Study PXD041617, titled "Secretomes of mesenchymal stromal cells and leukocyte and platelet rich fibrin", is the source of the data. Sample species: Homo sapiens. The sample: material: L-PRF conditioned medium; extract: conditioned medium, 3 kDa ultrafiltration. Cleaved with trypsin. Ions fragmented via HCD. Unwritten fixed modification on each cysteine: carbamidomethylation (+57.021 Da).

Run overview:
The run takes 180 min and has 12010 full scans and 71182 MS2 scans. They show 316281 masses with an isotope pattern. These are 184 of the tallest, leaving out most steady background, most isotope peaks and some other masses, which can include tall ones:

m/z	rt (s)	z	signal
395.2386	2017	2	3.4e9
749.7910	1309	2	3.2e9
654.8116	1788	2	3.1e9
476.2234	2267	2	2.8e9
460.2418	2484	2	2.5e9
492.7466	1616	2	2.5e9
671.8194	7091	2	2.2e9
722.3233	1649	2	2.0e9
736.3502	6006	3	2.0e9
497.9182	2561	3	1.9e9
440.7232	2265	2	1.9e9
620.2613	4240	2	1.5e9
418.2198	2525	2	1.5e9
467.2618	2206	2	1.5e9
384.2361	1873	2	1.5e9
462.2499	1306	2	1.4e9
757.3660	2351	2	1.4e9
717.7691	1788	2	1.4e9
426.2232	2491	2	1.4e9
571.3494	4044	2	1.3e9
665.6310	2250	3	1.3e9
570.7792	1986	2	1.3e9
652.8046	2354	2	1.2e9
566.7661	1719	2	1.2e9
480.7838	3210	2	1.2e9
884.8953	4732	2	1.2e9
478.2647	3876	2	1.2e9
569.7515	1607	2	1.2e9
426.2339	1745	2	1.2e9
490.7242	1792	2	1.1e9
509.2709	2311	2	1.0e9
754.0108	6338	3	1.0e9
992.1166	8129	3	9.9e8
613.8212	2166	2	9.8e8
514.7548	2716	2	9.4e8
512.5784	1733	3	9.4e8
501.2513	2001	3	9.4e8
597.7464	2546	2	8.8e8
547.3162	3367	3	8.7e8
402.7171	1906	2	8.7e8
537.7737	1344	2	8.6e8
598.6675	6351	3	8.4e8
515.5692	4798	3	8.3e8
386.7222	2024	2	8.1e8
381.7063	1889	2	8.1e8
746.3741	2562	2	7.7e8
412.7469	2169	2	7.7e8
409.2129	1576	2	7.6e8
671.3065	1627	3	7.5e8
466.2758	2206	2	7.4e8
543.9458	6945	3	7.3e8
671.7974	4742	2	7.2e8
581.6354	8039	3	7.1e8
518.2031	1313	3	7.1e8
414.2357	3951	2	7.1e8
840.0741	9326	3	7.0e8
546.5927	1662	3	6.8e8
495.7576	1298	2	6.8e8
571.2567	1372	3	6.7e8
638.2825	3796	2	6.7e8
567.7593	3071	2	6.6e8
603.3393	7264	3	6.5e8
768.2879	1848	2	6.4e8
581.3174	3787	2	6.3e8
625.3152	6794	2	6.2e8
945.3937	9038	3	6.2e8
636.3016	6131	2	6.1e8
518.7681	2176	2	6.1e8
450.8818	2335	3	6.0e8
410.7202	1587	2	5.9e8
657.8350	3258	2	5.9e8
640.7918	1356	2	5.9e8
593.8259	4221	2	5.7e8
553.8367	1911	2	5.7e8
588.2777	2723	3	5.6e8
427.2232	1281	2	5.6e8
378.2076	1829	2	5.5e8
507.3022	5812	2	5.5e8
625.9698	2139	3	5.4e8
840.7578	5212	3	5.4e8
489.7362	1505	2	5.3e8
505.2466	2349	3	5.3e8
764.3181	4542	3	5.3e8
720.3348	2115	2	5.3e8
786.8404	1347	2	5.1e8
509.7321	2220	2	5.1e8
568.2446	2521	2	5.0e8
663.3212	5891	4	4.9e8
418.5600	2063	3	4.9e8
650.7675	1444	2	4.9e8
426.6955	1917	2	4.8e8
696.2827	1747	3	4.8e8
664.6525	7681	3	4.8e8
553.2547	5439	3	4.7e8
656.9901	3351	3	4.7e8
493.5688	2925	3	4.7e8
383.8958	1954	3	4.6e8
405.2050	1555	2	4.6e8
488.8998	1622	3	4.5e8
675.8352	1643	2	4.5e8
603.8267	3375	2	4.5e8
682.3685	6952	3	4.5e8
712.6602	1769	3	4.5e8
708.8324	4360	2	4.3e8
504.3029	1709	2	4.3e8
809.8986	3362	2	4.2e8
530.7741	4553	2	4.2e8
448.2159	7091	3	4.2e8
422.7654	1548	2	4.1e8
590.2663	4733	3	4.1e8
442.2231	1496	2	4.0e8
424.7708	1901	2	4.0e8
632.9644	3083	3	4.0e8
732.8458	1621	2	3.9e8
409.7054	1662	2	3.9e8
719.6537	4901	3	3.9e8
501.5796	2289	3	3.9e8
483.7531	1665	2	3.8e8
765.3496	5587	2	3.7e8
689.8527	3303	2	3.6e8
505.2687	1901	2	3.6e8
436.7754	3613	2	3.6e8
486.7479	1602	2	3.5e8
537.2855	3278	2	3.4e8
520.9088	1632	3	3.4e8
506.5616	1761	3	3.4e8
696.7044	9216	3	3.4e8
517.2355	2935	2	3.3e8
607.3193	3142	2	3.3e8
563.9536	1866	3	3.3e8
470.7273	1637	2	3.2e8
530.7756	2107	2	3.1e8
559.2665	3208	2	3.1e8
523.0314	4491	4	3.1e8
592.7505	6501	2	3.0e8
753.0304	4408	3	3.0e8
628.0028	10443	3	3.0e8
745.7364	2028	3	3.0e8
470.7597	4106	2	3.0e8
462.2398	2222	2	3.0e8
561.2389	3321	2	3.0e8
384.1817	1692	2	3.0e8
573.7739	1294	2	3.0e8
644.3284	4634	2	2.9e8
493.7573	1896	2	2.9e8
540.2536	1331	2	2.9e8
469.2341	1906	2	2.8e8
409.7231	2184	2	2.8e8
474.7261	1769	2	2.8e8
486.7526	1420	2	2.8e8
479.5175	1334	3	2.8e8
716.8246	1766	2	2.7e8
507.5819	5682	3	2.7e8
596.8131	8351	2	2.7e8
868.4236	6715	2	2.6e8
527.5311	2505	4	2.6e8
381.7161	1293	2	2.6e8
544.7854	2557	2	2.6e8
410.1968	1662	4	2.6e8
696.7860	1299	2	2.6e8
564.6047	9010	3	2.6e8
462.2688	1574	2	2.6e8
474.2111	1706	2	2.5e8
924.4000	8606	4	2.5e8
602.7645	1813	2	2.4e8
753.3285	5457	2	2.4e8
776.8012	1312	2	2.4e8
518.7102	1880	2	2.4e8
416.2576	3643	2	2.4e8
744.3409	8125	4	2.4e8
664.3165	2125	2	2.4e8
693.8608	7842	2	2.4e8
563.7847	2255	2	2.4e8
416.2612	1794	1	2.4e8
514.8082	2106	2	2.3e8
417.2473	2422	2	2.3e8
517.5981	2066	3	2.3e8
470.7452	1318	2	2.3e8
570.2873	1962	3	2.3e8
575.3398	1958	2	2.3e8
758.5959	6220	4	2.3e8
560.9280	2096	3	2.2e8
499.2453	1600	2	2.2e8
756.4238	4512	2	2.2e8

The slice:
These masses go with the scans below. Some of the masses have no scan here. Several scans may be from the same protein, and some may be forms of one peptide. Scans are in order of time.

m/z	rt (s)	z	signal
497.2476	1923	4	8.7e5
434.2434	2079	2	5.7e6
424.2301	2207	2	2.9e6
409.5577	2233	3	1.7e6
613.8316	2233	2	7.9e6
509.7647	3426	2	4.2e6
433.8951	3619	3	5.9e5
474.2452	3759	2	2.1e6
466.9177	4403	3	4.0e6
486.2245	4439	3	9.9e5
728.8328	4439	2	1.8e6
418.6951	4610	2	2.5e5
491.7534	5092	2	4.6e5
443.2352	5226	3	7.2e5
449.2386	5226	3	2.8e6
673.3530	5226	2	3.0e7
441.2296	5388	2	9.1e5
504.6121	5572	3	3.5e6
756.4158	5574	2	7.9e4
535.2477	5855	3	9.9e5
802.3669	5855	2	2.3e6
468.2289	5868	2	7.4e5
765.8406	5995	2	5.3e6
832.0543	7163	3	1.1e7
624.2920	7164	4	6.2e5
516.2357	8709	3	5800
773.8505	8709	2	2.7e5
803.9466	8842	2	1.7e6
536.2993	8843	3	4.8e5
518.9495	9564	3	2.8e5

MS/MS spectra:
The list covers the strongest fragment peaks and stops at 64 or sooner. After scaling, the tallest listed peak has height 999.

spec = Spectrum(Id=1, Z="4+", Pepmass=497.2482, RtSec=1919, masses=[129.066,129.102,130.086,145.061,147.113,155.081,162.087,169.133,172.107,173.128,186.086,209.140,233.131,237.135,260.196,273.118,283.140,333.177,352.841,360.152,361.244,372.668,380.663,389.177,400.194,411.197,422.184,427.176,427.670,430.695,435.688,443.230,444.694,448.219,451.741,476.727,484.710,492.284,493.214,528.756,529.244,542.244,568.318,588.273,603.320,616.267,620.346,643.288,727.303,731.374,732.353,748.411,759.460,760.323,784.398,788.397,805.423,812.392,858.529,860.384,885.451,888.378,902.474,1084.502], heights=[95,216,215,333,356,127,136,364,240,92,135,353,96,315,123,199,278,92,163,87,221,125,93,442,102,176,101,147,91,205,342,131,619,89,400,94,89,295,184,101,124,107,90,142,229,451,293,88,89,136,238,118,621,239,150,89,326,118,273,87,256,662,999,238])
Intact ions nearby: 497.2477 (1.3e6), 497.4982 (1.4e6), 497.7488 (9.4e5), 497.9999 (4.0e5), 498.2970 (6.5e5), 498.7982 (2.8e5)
Matched peaks: 129.102 = y1-H2O, 130.086 = y1-NH3, 145.061 = b2, 147.113 = y1, 155.081 = internal PG, 186.086 = internal GQ, 260.196 = y2, 273.118 = b3, 283.140 = internal PGQ, 360.152 = b4, 361.244 = y3, 380.663 = b7^2+, 400.194 = internal DRQ, 411.197 = internal PGQQ, 435.688 = b8-H2O^2+, 443.230 = y8-NH3^2+, 444.694 = b8^2+, 451.741 = y8^2+, 484.710 = b9-NH3^2+, 492.284 = y4, 603.320 = y5-NH3, 620.346 = y5, 643.288 = internal PGQQMT, 731.374 = y6-NH3, 760.323 = b7, 788.397 = y7-NH3, 805.423 = y7, 860.384 = a8, 885.451 = y8-NH3, 888.378 = b8, 902.474 = y8, 1084.502 = b10
Putative IDs:
#1 SGQSEDRQPVPGQQMTLK (prob. 0.99)
From: Complement C3 (C3, P01024)

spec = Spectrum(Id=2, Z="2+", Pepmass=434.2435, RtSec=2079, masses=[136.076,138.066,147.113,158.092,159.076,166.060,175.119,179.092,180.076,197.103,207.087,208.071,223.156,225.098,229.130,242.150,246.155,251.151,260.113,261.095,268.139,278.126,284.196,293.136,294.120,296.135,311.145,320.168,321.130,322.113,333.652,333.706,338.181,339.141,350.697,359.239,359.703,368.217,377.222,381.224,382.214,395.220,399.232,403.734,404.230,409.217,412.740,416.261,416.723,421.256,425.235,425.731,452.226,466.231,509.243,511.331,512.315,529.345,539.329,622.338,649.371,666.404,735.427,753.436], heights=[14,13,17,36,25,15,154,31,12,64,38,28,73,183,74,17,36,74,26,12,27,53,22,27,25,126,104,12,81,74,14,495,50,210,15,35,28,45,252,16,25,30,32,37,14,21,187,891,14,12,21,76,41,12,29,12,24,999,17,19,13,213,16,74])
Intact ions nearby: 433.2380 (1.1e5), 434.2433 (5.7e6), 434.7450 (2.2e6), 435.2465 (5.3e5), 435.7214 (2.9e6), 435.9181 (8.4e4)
Matched peaks: 158.092 = y1-NH3, 175.119 = y1, 197.103 = internal SH-CO, 207.087 = internal SH-H2O, 223.156 = internal HL-CO, 225.098 = internal SH, 229.130 = y2-NH3, 242.150 = internal GLA, 246.155 = y2, 251.151 = internal HL, 284.196 = internal LGL, 311.145 = a3, 321.130 = b3-H2O, 333.706 = y6^2+, 338.181 = b7-H2O^2+, 339.141 = b3, 359.239 = y3, 368.217 = y7-H2O^2+, 377.222 = y7^2+, 399.232 = y4-NH3, 416.261 = y4, 421.256 = internal HLGL, 425.235 = precursor-H2O^2+, 425.731 = precursor-NH3^2+, 452.226 = b4, 509.243 = b5, 512.315 = y5-NH3, 529.345 = y5, 649.371 = y6-NH3, 666.404 = y6, 735.427 = y7-H2O, 753.436 = y7
Putative IDs:
#1 [+43.0058]-ASHLGLAR (prob. 0.90)
From: Complement C3 (C3, P01024)

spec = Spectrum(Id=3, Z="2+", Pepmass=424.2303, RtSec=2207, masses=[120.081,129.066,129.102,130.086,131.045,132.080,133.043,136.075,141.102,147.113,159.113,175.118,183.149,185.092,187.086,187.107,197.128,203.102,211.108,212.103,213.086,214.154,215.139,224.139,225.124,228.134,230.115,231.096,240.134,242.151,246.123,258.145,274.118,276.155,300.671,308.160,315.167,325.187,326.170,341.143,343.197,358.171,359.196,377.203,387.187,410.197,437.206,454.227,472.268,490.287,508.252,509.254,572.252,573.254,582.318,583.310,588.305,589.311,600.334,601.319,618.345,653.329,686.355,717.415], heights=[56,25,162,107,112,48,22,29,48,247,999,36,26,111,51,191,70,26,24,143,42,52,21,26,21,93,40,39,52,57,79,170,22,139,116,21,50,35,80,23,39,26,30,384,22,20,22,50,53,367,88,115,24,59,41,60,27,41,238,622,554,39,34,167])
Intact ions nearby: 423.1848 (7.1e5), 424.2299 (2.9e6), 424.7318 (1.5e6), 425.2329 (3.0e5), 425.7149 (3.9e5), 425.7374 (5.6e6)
Matched peaks: 129.102 = y1-H2O, 130.086 = y1-NH3, 131.045 = b1, 147.113 = y1, 197.128 = internal LT-H2O, 203.102 = internal TE-CO, 212.103 = b2-H2O, 213.086 = internal TE-H2O, 214.154 = internal QL-CO, 215.139 = internal LT, 228.134 = internal VQ, 230.115 = b2, 231.096 = internal TE, 242.151 = internal QL, 258.145 = y2-H2O, 276.155 = y2, 300.671 = y5-H2O^2+, 325.187 = internal QLT-H2O, 341.143 = b3-NH3, 343.197 = internal QLT, 358.171 = b3, 359.196 = y3-H2O, 377.203 = y3, 454.227 = b4-NH3, 490.287 = y4, 600.334 = y5-H2O, 601.319 = y5-NH3, 618.345 = y5, 717.415 = y6
Putative IDs:
#1 [+43.0058]-SVQLTEK (prob. 0.85)
#2 something unlisted (prob. 0.15)
From: Complement C3 (C3, P01024)

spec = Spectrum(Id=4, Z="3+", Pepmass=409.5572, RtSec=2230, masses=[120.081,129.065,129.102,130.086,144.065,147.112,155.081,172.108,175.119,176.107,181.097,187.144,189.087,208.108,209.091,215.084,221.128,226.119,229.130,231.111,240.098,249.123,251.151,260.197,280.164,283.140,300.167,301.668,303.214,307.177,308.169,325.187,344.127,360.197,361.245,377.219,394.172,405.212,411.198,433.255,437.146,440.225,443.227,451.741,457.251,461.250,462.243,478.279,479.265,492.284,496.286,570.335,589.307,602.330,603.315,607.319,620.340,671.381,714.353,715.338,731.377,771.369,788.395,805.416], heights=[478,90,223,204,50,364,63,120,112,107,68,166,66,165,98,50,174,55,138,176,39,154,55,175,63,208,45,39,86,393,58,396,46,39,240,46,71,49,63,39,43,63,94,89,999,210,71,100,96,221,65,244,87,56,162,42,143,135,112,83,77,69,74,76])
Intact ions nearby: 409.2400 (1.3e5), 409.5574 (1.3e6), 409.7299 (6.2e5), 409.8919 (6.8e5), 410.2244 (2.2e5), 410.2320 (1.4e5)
Against scan 1, the neutral mass is about 759.31 Da lighter. Recurring here: scan 1's y1, y2, y3, y4, y5, y7 and y8^2+. Shifted by that mass: that scan's b10 to 325.187 (b3 here).
Matched peaks: 129.102 = y1-H2O, 130.086 = y1-NH3, 147.112 = y1, 155.081 = internal PG, 208.108 = b2-H2O, 209.091 = b2-NH3, 226.119 = b2, 260.197 = y2, 283.140 = internal PGQ, 301.668 = y5-H2O^2+, 307.177 = b3-H2O, 325.187 = b3, 361.245 = y3, 405.212 = b4-NH3, 411.198 = internal PGQQ, 443.227 = y8-NH3^2+, 451.741 = y8^2+, 461.250 = b5-H2O, 479.265 = b5, 492.284 = y4, 589.307 = b6-H2O, 602.330 = y5-H2O, 603.315 = y5-NH3, 607.319 = b6, 620.340 = y5, 731.377 = y6-NH3, 788.395 = y7-NH3, 805.416 = y7
Putative IDs:
#1 QPVPGQQMTLK (prob. 0.99)
From: Complement C3 (C3, P01024)

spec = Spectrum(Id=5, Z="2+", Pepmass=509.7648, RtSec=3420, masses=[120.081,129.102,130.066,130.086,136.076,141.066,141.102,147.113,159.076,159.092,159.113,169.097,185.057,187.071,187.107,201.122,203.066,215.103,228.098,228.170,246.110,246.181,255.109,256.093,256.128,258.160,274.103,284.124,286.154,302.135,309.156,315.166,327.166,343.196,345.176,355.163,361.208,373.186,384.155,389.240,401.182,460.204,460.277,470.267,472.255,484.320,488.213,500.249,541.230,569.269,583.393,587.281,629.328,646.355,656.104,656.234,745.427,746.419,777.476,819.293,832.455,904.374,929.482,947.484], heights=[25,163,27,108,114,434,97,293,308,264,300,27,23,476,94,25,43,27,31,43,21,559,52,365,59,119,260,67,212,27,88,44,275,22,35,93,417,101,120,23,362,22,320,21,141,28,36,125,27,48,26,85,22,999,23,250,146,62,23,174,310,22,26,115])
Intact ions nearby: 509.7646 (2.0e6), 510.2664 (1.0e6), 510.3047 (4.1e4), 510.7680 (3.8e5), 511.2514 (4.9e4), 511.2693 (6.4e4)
Matched peaks: 129.102 = y1-H2O, 130.086 = y1-NH3, 147.113 = y1, 159.076 = a2, 159.092 = imm. W, 159.113 = internal SV-CO, 169.097 = internal SV-H2O, 185.057 = internal DS-H2O, 187.071 = b2, 187.107 = internal SV, 203.066 = internal DS, 215.103 = internal VD, 228.170 = y2-H2O, 246.110 = a3, 246.181 = y2, 256.093 = b3-H2O, 258.160 = internal VW-CO, 274.103 = b3, 284.124 = internal DSV-H2O, 286.154 = internal VW, 302.135 = internal DSV, 315.166 = y5-NH3^2+, 343.196 = y3-H2O, 355.163 = b4-H2O, 361.208 = y3, 373.186 = internal SVW, 401.182 = internal WVD, 460.277 = y4, 472.255 = internal SVWV, 488.213 = internal DSVW, 500.249 = internal VWVD, 629.328 = y5-NH3, 646.355 = y5, 745.427 = y6, 832.455 = y7, 947.484 = y8
Putative IDs:
#1 ADSVWVDVK (prob. 0.99)
From: Complement C3 (C3, P01024)

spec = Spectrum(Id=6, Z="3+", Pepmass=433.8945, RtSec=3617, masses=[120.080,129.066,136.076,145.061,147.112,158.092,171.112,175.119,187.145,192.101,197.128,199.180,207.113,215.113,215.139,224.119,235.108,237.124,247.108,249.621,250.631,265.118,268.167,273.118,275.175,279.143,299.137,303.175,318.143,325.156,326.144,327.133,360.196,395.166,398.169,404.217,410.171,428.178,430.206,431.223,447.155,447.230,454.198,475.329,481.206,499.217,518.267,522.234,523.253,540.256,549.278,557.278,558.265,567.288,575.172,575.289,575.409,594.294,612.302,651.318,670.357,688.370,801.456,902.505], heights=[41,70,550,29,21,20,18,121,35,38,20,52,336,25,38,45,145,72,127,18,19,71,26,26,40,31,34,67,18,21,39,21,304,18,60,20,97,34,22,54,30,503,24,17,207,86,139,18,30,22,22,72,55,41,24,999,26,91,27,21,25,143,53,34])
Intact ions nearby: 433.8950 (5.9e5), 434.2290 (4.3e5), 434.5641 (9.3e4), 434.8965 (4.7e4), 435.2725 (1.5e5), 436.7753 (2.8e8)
Matched peaks: 129.066 = internal GA, 136.076 = imm. Y, 145.061 = internal SG, 158.092 = y1-NH3, 171.112 = internal IG, 175.119 = y1, 187.145 = internal TL-CO, 197.128 = internal TL-H2O, 207.113 = a2, 215.113 = y4-H2O^2+, 215.139 = internal TL, 224.119 = y4^2+, 235.108 = b2, 237.124 = internal YT-CO, 247.108 = internal YT-H2O, 250.631 = y5-H2O^2+, 265.118 = internal YT, 273.118 = internal SGQ, 279.143 = y6-H2O^2+, 299.137 = internal YY-CO, 303.175 = y2, 327.133 = internal YY, 360.196 = y3, 398.169 = b3, 410.171 = internal YYT-H2O, 428.178 = internal YYT, 430.206 = y4-NH3, 447.230 = y4, 481.206 = b4-H2O, 499.217 = b4, 518.267 = y5, 557.278 = y6-H2O, 558.265 = y6-NH3, 575.289 = y6, 594.294 = b5-H2O, 612.302 = b5, 670.357 = y7-H2O, 688.370 = y7, 801.456 = y8, 902.505 = y9
Putative IDs:
#1 AYYTLIGASGQR (prob. 0.99)
From: Complement C3 (C3, P01024)

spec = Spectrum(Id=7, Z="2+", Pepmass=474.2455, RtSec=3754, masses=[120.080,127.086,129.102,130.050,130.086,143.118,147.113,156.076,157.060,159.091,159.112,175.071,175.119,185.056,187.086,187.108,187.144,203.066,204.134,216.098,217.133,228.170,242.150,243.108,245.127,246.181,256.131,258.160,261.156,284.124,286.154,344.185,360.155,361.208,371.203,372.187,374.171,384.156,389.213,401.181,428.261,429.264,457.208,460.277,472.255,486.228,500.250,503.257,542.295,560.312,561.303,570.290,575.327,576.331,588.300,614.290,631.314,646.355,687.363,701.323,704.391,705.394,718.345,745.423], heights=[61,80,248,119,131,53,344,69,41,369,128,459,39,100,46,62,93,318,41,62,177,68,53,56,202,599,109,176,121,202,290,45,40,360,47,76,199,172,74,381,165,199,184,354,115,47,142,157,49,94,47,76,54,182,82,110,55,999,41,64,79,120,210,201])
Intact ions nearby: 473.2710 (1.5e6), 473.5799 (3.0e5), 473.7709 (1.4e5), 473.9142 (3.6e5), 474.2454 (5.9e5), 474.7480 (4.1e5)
Compared with scan 5, the neutral mass is about 71.04 Da lighter. Recurring here: that scan's y1, y2, y3, y4, y5 and y6. Moved by the same mass: that scan's b3 to 203.066 (b2 here).
Matched peaks: 129.102 = y1-H2O, 130.086 = y1-NH3, 147.113 = y1, 159.091 = imm. W, 159.112 = internal SV-CO, 175.071 = a2, 185.056 = b2-H2O, 187.108 = internal SV, 203.066 = b2, 228.170 = y2-H2O, 246.181 = y2, 258.160 = internal VW-CO, 284.124 = b3-H2O, 286.154 = internal VW, 344.185 = y3-NH3, 361.208 = y3, 401.181 = internal WVD, 460.277 = y4, 472.255 = internal SVWV, 500.250 = internal VWVD, 646.355 = y5, 745.423 = y6
Putative IDs:
#1 DSVWVDVK (prob. 0.99)
From: Complement C3 (C3, P01024)

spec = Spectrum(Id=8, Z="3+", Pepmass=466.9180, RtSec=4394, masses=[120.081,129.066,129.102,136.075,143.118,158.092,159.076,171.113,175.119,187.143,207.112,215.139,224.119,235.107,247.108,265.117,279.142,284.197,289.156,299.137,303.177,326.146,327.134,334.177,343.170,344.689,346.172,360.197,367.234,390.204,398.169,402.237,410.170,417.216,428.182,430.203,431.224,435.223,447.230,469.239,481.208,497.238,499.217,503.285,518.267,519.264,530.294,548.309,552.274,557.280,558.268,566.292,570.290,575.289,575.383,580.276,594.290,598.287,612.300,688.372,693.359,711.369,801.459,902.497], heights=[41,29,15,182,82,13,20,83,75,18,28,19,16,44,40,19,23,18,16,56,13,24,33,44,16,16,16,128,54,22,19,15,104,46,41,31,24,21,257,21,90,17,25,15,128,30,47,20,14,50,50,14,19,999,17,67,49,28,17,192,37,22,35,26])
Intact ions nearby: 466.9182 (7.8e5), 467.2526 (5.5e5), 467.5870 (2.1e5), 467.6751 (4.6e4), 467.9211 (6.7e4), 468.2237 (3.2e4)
Against scan 6, the neutral mass is about 99.07 Da heavier. Shared peaks include that scan's y3, y4, y4^2+, y5, y6, y7, y8 and y9. Moved by the same mass: scan 6's b2 to 334.177 (b3 here), b3 to 497.238 (b4 here), b4 to 598.287 (b5 here), b5 to 711.369 (b6 here).
Matched peaks: 129.066 = internal GA, 136.075 = imm. Y, 143.118 = a2, 158.092 = y1-NH3, 159.076 = internal AS, 171.113 = b2, 175.119 = y1, 187.143 = internal TL-CO, 207.112 = internal AY-CO, 215.139 = internal TL, 224.119 = y4^2+, 235.107 = internal AY, 247.108 = internal YT-H2O, 265.117 = internal YT, 279.142 = y6-H2O^2+, 284.197 = internal LIG, 299.137 = internal YY-CO, 303.177 = y2, 327.134 = internal YY, 334.177 = b3, 343.170 = y3-NH3, 344.689 = y7^2+, 360.197 = y3, 398.169 = internal AYY, 410.170 = internal YYT-H2O, 428.182 = internal YYT, 430.203 = y4-NH3, 447.230 = y4, 497.238 = b4, 499.217 = internal AYYT, 518.267 = y5, 557.280 = y6-H2O, 558.268 = y6-NH3, 570.290 = a5, 575.289 = y6, 580.276 = b5-H2O, 598.287 = b5, 688.372 = y7, 693.359 = b6-H2O, 711.369 = b6, 801.459 = y8, 902.497 = y9
Putative IDs:
#1 VAYYTLIGASGQR (prob. 0.99)
From: Complement C3 (C3, P01024)

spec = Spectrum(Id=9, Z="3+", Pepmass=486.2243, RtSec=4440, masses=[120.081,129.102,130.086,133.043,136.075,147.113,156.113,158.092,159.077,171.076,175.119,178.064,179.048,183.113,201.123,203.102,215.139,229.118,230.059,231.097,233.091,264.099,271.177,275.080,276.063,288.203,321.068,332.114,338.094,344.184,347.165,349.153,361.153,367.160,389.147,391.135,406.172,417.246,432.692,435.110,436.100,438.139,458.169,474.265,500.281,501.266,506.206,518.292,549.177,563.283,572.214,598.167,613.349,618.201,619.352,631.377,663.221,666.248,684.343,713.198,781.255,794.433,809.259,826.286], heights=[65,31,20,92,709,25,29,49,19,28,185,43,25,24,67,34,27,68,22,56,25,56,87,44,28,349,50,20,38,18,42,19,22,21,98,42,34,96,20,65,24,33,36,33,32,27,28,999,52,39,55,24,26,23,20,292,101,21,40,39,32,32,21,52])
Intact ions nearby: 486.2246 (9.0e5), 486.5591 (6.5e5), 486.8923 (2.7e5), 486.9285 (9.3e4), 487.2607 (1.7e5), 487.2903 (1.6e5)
Matched peaks: 133.043 = imm. C(cam), 136.075 = imm. Y, 158.092 = y1-NH3, 175.119 = y1, 201.123 = a2, 203.102 = internal TE-CO, 215.139 = internal IT, 229.118 = b2, 231.097 = internal TE, 271.177 = y2-NH3, 275.080 = internal CN, 276.063 = internal DC, 288.203 = y2, 321.068 = internal CC, 344.184 = internal ITE, 361.153 = a3, 389.147 = b3, 417.246 = y3, 435.110 = internal CCN, 500.281 = y4-H2O, 501.266 = y4-NH3, 518.292 = y4, 549.177 = b4, 631.377 = y5, 663.221 = b5, 794.433 = y6, 809.259 = b6-NH3, 826.286 = b6
Putative IDs:
#1 LDCCNYITELR (prob. 0.99)
From: Complement C3 (C3, P01024)

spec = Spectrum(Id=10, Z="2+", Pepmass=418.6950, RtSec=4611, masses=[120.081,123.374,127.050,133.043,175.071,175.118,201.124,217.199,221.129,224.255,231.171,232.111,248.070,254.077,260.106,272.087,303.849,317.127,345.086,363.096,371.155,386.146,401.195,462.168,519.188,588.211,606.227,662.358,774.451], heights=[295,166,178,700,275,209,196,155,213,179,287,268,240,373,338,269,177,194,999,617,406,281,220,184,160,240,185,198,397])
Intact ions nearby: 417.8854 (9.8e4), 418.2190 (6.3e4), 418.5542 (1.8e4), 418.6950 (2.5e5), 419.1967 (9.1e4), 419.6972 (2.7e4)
Matched peaks: 133.043 = imm. C(cam), 175.071 = a2, 231.171 = y2, 317.127 = internal CVG, 345.086 = b3-H2O, 363.096 = b3, 462.168 = b4, 519.188 = b5, 588.211 = b6-H2O, 606.227 = b6
Putative IDs:
#1 DSCVGSLV (prob. 0.98)
From: Complement C3 (C3, P01024)

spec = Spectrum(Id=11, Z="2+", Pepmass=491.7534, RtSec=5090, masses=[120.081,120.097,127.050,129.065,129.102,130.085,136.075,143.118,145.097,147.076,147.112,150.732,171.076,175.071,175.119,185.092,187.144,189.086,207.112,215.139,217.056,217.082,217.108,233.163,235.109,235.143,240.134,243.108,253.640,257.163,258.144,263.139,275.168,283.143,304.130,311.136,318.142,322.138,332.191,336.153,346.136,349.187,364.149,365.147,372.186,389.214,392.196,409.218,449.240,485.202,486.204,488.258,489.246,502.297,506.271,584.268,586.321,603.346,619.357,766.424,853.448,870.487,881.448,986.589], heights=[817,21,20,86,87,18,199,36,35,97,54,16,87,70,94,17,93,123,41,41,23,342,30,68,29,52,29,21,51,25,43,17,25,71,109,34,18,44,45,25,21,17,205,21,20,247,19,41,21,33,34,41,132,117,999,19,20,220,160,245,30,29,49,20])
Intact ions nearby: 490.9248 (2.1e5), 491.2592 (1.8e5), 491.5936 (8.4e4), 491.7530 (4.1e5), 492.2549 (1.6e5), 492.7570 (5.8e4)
Matched peaks: 120.081 = imm. F, 175.119 = y1, 185.092 = internal PS, 189.086 = a2, 207.112 = internal SF-CO, 217.082 = b2, 235.109 = internal SF, 253.640 = y4^2+, 336.153 = a3, 346.136 = b3-H2O, 364.149 = b3, 392.196 = y3-NH3, 409.218 = y3, 488.258 = y4-H2O, 489.246 = y4-NH3, 506.271 = y4, 619.357 = y5, 766.424 = y6, 881.448 = y7
Putative IDs:
#1 TDFIPSFR (prob. 0.99)
From: Complement C3 (C3, P01024)

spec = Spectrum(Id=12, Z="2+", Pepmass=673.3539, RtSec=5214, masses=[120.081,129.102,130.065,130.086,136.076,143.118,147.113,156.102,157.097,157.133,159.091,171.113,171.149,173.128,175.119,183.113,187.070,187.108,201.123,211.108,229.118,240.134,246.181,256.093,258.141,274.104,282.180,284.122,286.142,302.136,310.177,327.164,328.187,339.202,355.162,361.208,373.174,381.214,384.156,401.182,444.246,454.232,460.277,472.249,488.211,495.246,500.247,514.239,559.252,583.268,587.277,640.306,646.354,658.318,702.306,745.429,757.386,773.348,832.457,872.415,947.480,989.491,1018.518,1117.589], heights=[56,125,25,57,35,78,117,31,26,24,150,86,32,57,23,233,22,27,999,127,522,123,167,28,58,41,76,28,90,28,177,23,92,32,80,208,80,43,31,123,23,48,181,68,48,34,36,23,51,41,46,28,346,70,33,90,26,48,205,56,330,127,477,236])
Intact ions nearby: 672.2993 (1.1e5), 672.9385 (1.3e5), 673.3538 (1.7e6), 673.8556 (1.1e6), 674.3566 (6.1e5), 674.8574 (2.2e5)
Against scan 5, this peptide measures about 327.18 Da heavier. Recurring here: that scan's y1, y2, y3, y4, y5, y6, y7 and y8.
Matched peaks: 129.102 = y1-H2O, 130.086 = y1-NH3, 143.118 = internal VA-CO, 147.113 = y1, 159.091 = imm. W, 171.113 = internal VA, 187.070 = internal AD, 187.108 = internal SV, 201.123 = a2, 211.108 = b2-H2O, 229.118 = b2, 246.181 = y2, 256.093 = internal ADS-H2O, 274.104 = internal ADS, 284.122 = internal DSV-H2O, 286.142 = internal VAD, 302.136 = internal DSV, 310.177 = b3-H2O, 328.187 = b3, 361.208 = y3, 373.174 = internal VADS, 381.214 = b4-H2O, 401.182 = internal WVD, 460.277 = y4, 488.211 = internal DSVW, 500.247 = internal VWVD, 583.268 = b6-H2O, 646.354 = y5, 745.429 = y6, 832.457 = y7, 947.480 = y8, 1018.518 = y9, 1117.589 = y10
Putative IDs:
#1 EVVADSVWVDVK (prob. 0.99)
From: Complement C3 (C3, P01024)

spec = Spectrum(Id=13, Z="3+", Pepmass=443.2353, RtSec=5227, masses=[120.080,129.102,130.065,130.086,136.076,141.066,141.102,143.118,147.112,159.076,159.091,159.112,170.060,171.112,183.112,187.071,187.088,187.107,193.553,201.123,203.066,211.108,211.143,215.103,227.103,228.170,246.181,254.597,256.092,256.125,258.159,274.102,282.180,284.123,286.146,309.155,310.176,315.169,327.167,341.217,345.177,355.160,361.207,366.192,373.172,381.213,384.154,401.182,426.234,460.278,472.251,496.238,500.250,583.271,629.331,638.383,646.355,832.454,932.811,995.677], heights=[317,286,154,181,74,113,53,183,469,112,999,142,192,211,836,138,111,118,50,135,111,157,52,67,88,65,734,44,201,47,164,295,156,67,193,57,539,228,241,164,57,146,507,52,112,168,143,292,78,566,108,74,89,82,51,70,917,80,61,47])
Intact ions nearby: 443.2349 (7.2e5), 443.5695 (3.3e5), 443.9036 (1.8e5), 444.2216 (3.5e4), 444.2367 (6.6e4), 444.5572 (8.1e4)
Relative to scan 12, the neutral mass is about 18.01 Da lighter. Shared peaks include that scan's y1, y2, y3, y4, y5 and y7. Moved by the same mass: scan 12's b2 to 211.108, b3 to 310.176.
Matched peaks: 129.102 = y1-H2O, 130.086 = y1-NH3, 143.118 = internal VA-CO, 147.112 = y1, 159.076 = internal AD-CO, 159.091 = imm. W, 159.112 = internal SV-CO, 171.112 = internal VA, 183.112 = a2, 187.071 = internal AD, 187.107 = internal SV, 203.066 = internal DS, 211.108 = b2, 215.103 = internal VD, 228.170 = y2-H2O, 246.181 = y2, 256.092 = internal ADS-H2O, 274.102 = internal ADS, 282.180 = a3, 310.176 = b3, 315.169 = y5-NH3^2+, 361.207 = y3, 373.172 = internal VADS, 381.213 = b4, 401.182 = internal WVD, 460.278 = y4, 472.251 = internal SVWV, 496.238 = b5, 500.250 = internal VWVD, 583.271 = b6, 629.331 = y5-NH3, 646.355 = y5, 832.454 = y7
Putative IDs:
#1 [-18.0106]-EVVADSVWVDVK (prob. 0.75)
#2 something unlisted (prob. 0.25)
From: Complement C3 (C3, P01024), if the peptide is right

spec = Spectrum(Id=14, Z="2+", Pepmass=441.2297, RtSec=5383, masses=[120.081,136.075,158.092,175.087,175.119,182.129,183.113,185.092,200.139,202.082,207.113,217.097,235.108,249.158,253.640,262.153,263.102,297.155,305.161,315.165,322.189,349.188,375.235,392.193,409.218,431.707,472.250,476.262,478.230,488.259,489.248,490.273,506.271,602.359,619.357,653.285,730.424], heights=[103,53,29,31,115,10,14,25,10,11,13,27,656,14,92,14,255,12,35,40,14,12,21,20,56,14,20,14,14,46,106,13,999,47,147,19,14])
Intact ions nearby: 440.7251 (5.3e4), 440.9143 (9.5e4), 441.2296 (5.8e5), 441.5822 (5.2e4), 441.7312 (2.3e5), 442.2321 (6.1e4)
Against scan 11, this peptide measures about 101.05 Da lighter. Shared peaks include scan 11's y1, y3, y4, y4^2+ and y5. Shifted by that mass: scan 11's b3 to 263.102 (b2 here).
Matched peaks: 120.081 = imm. F, 158.092 = y1-NH3, 175.119 = y1, 185.092 = internal PS, 235.108 = a2, 253.640 = y4^2+, 263.102 = b2, 305.161 = y2-NH3, 322.189 = y2, 392.193 = y3-NH3, 409.218 = y3, 488.259 = y4-H2O, 489.248 = y4-NH3, 506.271 = y4, 619.357 = y5
Putative IDs:
#1 DFIPSFR (prob. 0.99)
From: Complement C3 (C3, P01024)

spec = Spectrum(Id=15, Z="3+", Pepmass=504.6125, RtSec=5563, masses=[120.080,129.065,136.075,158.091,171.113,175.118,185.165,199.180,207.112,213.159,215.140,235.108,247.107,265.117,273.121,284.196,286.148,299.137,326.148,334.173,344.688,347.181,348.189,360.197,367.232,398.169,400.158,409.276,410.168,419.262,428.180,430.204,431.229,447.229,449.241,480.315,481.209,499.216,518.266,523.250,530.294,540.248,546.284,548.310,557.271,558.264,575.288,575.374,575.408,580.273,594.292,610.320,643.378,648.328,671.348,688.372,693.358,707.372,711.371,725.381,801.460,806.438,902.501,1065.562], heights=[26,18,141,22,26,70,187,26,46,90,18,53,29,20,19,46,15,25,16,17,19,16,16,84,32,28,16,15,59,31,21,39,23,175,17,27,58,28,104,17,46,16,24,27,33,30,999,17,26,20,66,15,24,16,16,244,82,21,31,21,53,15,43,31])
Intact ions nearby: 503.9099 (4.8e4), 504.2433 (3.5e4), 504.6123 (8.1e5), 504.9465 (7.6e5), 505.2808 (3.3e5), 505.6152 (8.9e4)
Relative to scan 8, the neutral mass is about 113.08 Da heavier. Shared peaks include that scan's y3, y4, y5, y6, y7, y7^2+, y8 and y9. Shifted by that mass: that scan's b2 to 284.196 (b3 here), b4 to 610.320 (b5 here), b5 to 711.371 (b6 here).
Matched peaks: 129.065 = internal GA, 136.075 = imm. Y, 158.091 = y1-NH3, 171.113 = internal VA, 175.118 = y1, 185.165 = a2, 207.112 = internal AY-CO, 213.159 = b2, 215.140 = internal TL, 235.108 = internal AY, 247.107 = internal YT-H2O, 265.117 = internal YT, 284.196 = b3, 286.148 = y2-NH3, 334.173 = internal VAY, 344.688 = y7^2+, 360.197 = y3, 398.169 = internal AYY, 410.168 = internal YYT-H2O, 428.180 = internal YYT, 430.204 = y4-NH3, 447.229 = y4, 499.216 = internal AYYT, 518.266 = y5, 557.271 = y6-H2O, 558.264 = y6-NH3, 575.288 = y6, 610.320 = b5, 671.348 = y7-NH3, 688.372 = y7, 693.358 = b6-H2O, 711.371 = b6, 801.460 = y8, 806.438 = b7-H2O, 902.501 = y9, 1065.562 = y10
Putative IDs:
#1 LVAYYTLIGASGQR (prob. 0.99)
From: Complement C3 (C3, P01024)

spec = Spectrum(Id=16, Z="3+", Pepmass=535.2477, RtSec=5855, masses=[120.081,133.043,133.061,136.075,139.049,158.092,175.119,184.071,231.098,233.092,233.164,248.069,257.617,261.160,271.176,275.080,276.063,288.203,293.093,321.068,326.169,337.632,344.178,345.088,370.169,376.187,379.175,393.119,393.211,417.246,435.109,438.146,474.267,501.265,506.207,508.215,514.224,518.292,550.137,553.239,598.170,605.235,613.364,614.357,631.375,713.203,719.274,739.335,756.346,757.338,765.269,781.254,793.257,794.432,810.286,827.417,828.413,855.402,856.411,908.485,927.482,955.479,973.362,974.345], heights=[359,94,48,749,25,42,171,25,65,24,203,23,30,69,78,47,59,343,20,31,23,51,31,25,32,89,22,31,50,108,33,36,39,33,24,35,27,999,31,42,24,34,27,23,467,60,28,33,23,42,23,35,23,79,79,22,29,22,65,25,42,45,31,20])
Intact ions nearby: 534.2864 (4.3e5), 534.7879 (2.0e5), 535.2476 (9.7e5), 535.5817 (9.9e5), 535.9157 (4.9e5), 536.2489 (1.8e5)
Against scan 9, this peptide measures about 147.07 Da heavier. The peaks in common include that scan's y1, y2, y3, y4, y5 and y6. Shifted by that mass: scan 9's b2 to 376.187 (b3 here), b5 to 810.286 (b6 here), b6 to 973.362 (b7 here).
Matched peaks: 120.081 = imm. F, 133.043 = imm. C(cam), 136.075 = imm. Y, 158.092 = y1-NH3, 175.119 = y1, 231.098 = internal TE, 233.164 = a2, 248.069 = internal DC-CO, 261.160 = b2, 271.176 = y2-NH3, 275.080 = internal CN, 276.063 = internal DC, 288.203 = y2, 321.068 = internal CC, 326.169 = internal ITE-H2O, 344.178 = internal ITE, 376.187 = b3, 417.246 = y3, 435.109 = internal CCN, 438.146 = internal CNY, 501.265 = y4-NH3, 518.292 = y4, 550.137 = internal DCCN, 598.170 = internal CCNY, 613.364 = y5-H2O, 614.357 = y5-NH3, 631.375 = y5, 793.257 = b6-NH3, 794.432 = y6, 810.286 = b6, 908.485 = y7, 973.362 = b7
Putative IDs:
#1 FLDCCNYITELR (prob. 0.99)
From: Complement C3 (C3, P01024)

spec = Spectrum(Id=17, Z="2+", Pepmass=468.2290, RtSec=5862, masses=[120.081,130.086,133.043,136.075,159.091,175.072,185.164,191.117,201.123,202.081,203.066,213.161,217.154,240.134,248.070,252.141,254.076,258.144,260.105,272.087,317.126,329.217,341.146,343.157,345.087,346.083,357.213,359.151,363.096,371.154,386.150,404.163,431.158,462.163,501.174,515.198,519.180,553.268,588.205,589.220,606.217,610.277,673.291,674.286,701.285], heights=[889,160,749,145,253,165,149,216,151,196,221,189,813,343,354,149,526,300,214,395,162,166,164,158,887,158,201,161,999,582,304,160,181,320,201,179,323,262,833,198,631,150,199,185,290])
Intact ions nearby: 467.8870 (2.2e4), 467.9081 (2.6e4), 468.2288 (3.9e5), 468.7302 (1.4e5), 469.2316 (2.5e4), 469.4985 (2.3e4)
Against scan 10, the neutral mass is about 99.07 Da heavier. Shared peaks include that scan's b3, b4, b5 and b6.
Matched peaks: 133.043 = imm. C(cam), 175.072 = a2, 203.066 = b2, 217.154 = y2, 240.134 = internal GSL-H2O, 258.144 = internal GSL, 317.126 = internal CVG, 345.087 = b3-H2O, 357.213 = internal VGSL, 363.096 = b3, 462.163 = b4, 501.174 = b5-H2O, 519.180 = b5, 588.205 = b6-H2O, 606.217 = b6, 701.285 = b7-H2O
Putative IDs:
#1 DSCVGSLVV (prob. 0.99)
From: Complement C3 (C3, P01024)

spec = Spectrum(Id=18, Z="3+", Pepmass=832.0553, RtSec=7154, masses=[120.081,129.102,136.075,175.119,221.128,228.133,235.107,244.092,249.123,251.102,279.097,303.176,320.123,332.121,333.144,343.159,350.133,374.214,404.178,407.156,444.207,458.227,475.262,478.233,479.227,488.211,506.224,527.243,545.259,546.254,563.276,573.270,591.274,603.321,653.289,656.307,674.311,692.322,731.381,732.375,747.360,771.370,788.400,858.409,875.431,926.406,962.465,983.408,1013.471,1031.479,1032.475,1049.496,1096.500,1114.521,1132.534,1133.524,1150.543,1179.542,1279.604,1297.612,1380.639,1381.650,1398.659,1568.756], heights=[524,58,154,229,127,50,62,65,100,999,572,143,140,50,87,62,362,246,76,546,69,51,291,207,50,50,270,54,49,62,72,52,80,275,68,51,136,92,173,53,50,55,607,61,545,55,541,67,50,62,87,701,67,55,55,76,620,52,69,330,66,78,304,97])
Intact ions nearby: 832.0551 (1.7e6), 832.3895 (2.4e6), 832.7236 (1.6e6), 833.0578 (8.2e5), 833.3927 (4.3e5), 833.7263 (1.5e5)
Matched peaks: 120.081 = imm. F, 136.075 = imm. Y, 175.119 = y1, 221.128 = internal TF-CO, 228.133 = internal AGV, 235.107 = internal YA, 244.092 = internal DAG, 249.123 = internal TF, 251.102 = a2, 279.097 = b2, 303.176 = y2, 332.121 = b3-H2O, 350.133 = b3, 374.214 = y3, 407.156 = b4, 475.262 = y4, 478.233 = a5, 488.211 = b5-H2O, 506.224 = b5, 603.321 = y5, 653.289 = b6, 731.381 = y6, 771.370 = y7-NH3, 788.400 = y7, 858.409 = y8-NH3, 875.431 = y8, 962.465 = y9, 983.408 = b10, 1031.479 = y10-H2O, 1032.475 = y10-NH3, 1049.496 = y10, 1096.500 = b11, 1132.534 = y11-H2O, 1133.524 = y11-NH3, 1150.543 = y11, 1279.604 = y12-H2O, 1297.612 = y12, 1380.639 = y13-H2O, 1381.650 = y13-H2O M+1, 1398.659 = y13, 1568.756 = y15
Putative IDs:
#1 DYAGVFSDAGLTFTSSSGQQTAQR (prob. 0.99)
From: Complement C3 (C3, P01024)

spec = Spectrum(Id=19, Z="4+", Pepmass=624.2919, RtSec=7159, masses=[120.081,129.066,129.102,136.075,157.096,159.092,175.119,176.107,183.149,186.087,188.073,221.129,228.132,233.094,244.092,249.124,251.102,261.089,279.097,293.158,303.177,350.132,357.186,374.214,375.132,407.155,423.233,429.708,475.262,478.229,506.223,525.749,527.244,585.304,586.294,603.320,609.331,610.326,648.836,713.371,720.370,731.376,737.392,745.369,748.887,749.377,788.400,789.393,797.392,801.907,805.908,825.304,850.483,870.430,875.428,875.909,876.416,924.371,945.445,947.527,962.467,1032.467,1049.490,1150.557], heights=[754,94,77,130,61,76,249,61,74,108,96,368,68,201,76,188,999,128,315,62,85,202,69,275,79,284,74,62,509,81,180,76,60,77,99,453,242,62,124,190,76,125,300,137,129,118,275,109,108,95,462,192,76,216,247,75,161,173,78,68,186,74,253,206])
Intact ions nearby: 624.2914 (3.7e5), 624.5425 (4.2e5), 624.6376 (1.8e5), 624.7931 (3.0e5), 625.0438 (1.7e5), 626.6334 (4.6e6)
Same neutral mass as scan 18, in a different charge state and at about the same time. The peaks in common include scan 18's y3, y4, y5, y6, y7, y8, y9 and y10.
Matched peaks: 120.081 = imm. F, 129.066 = internal AG, 129.102 = internal GV-CO, 136.075 = imm. Y, 157.096 = internal GV, 175.119 = y1, 186.087 = internal GQ, 221.129 = internal TF-CO, 228.132 = internal AGV, 244.092 = internal DAG, 249.124 = internal TF, 251.102 = a2, 261.089 = b2-H2O, 279.097 = b2, 293.158 = y5-H2O^2+, 303.177 = y2, 350.132 = b3, 357.186 = y3-NH3, 374.214 = y3, 407.155 = b4, 429.708 = y8-NH3^2+, 475.262 = y4, 478.229 = a5, 506.223 = b5, 585.304 = y5-H2O, 586.294 = y5-NH3, 603.320 = y5, 713.371 = y6-H2O, 731.376 = y6, 788.400 = y7, 875.428 = y8, 945.445 = y9-NH3, 962.467 = y9, 1032.467 = y10-NH3, 1049.490 = y10
Putative IDs:
#1 DYAGVFSDAGLTFTSSSGQQTAQR (prob. 0.99)
From: Complement C3 (C3, P01024)

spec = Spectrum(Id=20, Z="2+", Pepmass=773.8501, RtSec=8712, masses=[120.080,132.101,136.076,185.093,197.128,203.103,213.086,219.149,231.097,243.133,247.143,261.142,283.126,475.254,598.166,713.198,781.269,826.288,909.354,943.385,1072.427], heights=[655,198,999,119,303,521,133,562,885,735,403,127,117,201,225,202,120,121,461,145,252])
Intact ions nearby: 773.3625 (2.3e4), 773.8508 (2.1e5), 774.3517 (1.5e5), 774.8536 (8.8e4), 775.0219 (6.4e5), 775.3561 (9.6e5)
Matched peaks: 120.080 = imm. F, 132.101 = y1, 136.076 = imm. Y, 203.103 = internal TE-CO, 213.086 = internal TE-H2O, 219.149 = a2, 231.097 = internal TE, 243.133 = y2-H2O, 247.143 = b2, 261.142 = y2, 475.254 = b4, 909.354 = b7, 1072.427 = b8
Putative IDs:
#1 VFLDCCNYITEL (prob. 0.99)
From: Complement C3 (C3, P01024)

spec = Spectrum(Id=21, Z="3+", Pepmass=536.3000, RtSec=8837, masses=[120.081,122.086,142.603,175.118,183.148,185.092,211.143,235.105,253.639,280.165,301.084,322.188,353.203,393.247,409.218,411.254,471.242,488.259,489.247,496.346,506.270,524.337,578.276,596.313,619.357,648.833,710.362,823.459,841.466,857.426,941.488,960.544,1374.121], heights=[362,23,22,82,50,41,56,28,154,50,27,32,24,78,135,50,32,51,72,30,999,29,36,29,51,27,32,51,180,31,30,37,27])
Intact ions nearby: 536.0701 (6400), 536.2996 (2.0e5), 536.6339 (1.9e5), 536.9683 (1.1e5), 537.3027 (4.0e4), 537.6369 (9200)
Relative to scan 11, this peptide measures about 624.39 Da heavier. The peaks in common include that scan's y1, y3, y4, y4^2+ and y5. Moved by the same mass: that scan's b2 to 841.466 (b8 here).
Matched peaks: 120.081 = imm. F, 175.118 = y1, 183.148 = a2, 185.092 = internal PS, 211.143 = b2, 235.105 = internal SF, 253.639 = y4^2+, 322.188 = y2, 393.247 = b4-H2O, 409.218 = y3, 411.254 = b4, 488.259 = y4-H2O, 489.247 = y4-NH3, 496.346 = a5, 506.270 = y4, 524.337 = b5, 619.357 = y5, 823.459 = b8-H2O, 841.466 = b8
Putative IDs:
#1 LPLSITTDFIPSFR (prob. 0.99)
From: Complement C3 (C3, P01024)

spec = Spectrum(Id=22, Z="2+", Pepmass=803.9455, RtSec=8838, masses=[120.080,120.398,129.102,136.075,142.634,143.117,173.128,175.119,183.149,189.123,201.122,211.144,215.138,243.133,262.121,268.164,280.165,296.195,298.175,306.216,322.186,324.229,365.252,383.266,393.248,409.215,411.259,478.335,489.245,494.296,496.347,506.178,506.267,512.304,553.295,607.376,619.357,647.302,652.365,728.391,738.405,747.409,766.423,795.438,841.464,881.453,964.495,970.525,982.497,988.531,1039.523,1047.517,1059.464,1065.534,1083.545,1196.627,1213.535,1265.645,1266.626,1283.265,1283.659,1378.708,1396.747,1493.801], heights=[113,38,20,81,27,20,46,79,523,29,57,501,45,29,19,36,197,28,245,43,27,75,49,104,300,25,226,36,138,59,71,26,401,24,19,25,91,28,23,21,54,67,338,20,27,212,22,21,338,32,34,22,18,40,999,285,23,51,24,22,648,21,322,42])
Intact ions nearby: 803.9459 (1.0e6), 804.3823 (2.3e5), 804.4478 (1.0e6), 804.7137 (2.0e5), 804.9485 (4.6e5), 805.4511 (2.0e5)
The same neutral mass as scan 21, at another charge and at about the same time. Recurring here: scan 21's b2, b4, b8, y1, y2, y3, y4 and y5.
Matched peaks: 120.080 = imm. F, 173.128 = internal LS-CO, 175.119 = y1, 183.149 = a2, 201.122 = internal LS, 211.144 = b2, 215.138 = internal IT, 280.165 = internal PLS-H2O, 298.175 = internal PLS, 306.216 = b3-H2O, 322.186 = y2, 324.229 = b3, 383.266 = a4, 393.248 = b4-H2O, 409.215 = y3, 411.259 = b4, 489.245 = y4-NH3, 506.267 = y4, 512.304 = internal PLSIT, 607.376 = b6-H2O, 619.357 = y5, 738.405 = y13-H2O^2+, 747.409 = y13^2+, 766.423 = y6, 795.438 = precursor-NH3^2+, 841.464 = b8, 881.453 = y7, 964.495 = y8-H2O, 970.525 = b9-H2O, 982.497 = y8, 988.531 = b9, 1065.534 = y9-H2O, 1083.545 = y9, 1196.627 = y10, 1265.645 = y11-H2O, 1266.626 = y11-NH3, 1283.659 = y11, 1396.747 = y12, 1493.801 = y13
Putative IDs:
#1 LPLSITTDFIPSFR (prob. 0.99)
From: Complement C3 (C3, P01024)

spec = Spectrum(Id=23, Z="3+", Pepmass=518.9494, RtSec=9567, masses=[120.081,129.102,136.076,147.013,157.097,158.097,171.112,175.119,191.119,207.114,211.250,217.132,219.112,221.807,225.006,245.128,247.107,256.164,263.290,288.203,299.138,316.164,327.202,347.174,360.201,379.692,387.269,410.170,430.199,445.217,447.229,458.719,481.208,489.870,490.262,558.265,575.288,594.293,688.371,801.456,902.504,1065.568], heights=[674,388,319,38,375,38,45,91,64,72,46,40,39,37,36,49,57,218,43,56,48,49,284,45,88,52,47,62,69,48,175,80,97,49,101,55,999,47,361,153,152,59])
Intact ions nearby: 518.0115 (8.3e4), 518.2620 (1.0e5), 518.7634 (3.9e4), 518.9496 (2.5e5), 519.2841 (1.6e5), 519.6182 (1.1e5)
Relative to scan 15, this peptide measures about 43.01 Da heavier. Recurring here: scan 15's y1, y3, y4, y6, y7, y8, y9 and y10. Moved by the same mass: scan 15's b2 to 256.164, b3 to 327.202.
Matched peaks: 129.102 = a1, 136.076 = imm. Y, 157.097 = b1, 171.112 = internal VA, 175.119 = y1, 256.164 = b2, 327.202 = b3, 360.201 = y3, 430.199 = y4-NH3, 447.229 = y4, 490.262 = b4, 558.265 = y6-NH3, 575.288 = y6, 688.371 = y7, 801.456 = y8, 902.504 = y9, 1065.568 = y10
Putative IDs:
#1 [+43.0058]-LVAYYTLIGASGQR (prob. 0.90)
From: Complement C3 (C3, P01024)

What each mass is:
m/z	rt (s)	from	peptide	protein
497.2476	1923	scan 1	SGQSEDRQPVPGQQMTLK	C3
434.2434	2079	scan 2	[+43.0058]-ASHLGLAR	C3
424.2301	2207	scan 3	[+43.0058]-SVQLTEK	C3
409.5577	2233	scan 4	QPVPGQQMTLK	C3
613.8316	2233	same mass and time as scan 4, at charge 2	QPVPGQQMTLK	C3
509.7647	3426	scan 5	ADSVWVDVK	C3
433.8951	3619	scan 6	AYYTLIGASGQR	C3
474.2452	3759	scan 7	DSVWVDVK	C3
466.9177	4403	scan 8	VAYYTLIGASGQR	C3
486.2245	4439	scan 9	LDCCNYITELR	C3
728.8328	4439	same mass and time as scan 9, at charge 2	LDCCNYITELR	C3
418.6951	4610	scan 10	DSCVGSLV	C3
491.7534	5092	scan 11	TDFIPSFR	C3
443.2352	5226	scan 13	[-18.0106]-EVVADSVWVDVK (uncertain)	C3, if the peptide is right
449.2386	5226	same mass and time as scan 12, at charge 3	EVVADSVWVDVK	C3
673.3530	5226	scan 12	EVVADSVWVDVK	C3
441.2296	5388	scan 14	DFIPSFR	C3
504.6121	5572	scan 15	LVAYYTLIGASGQR	C3
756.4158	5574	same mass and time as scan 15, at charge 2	LVAYYTLIGASGQR	C3
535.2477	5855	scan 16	FLDCCNYITELR	C3
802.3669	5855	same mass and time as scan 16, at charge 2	FLDCCNYITELR	C3
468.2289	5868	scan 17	DSCVGSLVV	C3
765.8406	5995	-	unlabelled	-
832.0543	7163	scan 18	DYAGVFSDAGLTFTSSSGQQTAQR	C3
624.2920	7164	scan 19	DYAGVFSDAGLTFTSSSGQQTAQR	C3
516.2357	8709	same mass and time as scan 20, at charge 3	VFLDCCNYITEL	C3
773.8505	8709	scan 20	VFLDCCNYITEL	C3
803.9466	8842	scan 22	LPLSITTDFIPSFR	C3
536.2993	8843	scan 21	LPLSITTDFIPSFR	C3
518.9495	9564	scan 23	[+43.0058]-LVAYYTLIGASGQR	C3

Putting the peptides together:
- Scans 1, 2, 3, 4, 5, 6, 7, 8, 9, 10, 11, 12, 14, 15, 16, 17, 18, 19, 20, 21, 22 and 23: 19 peptides of Complement C3 (C3, P01024). These scans cover residues 517-565, 567-584, 634-657, 672-678, 723-735 and 741-748 of its 1663 residues. Scan 13 may belong here too.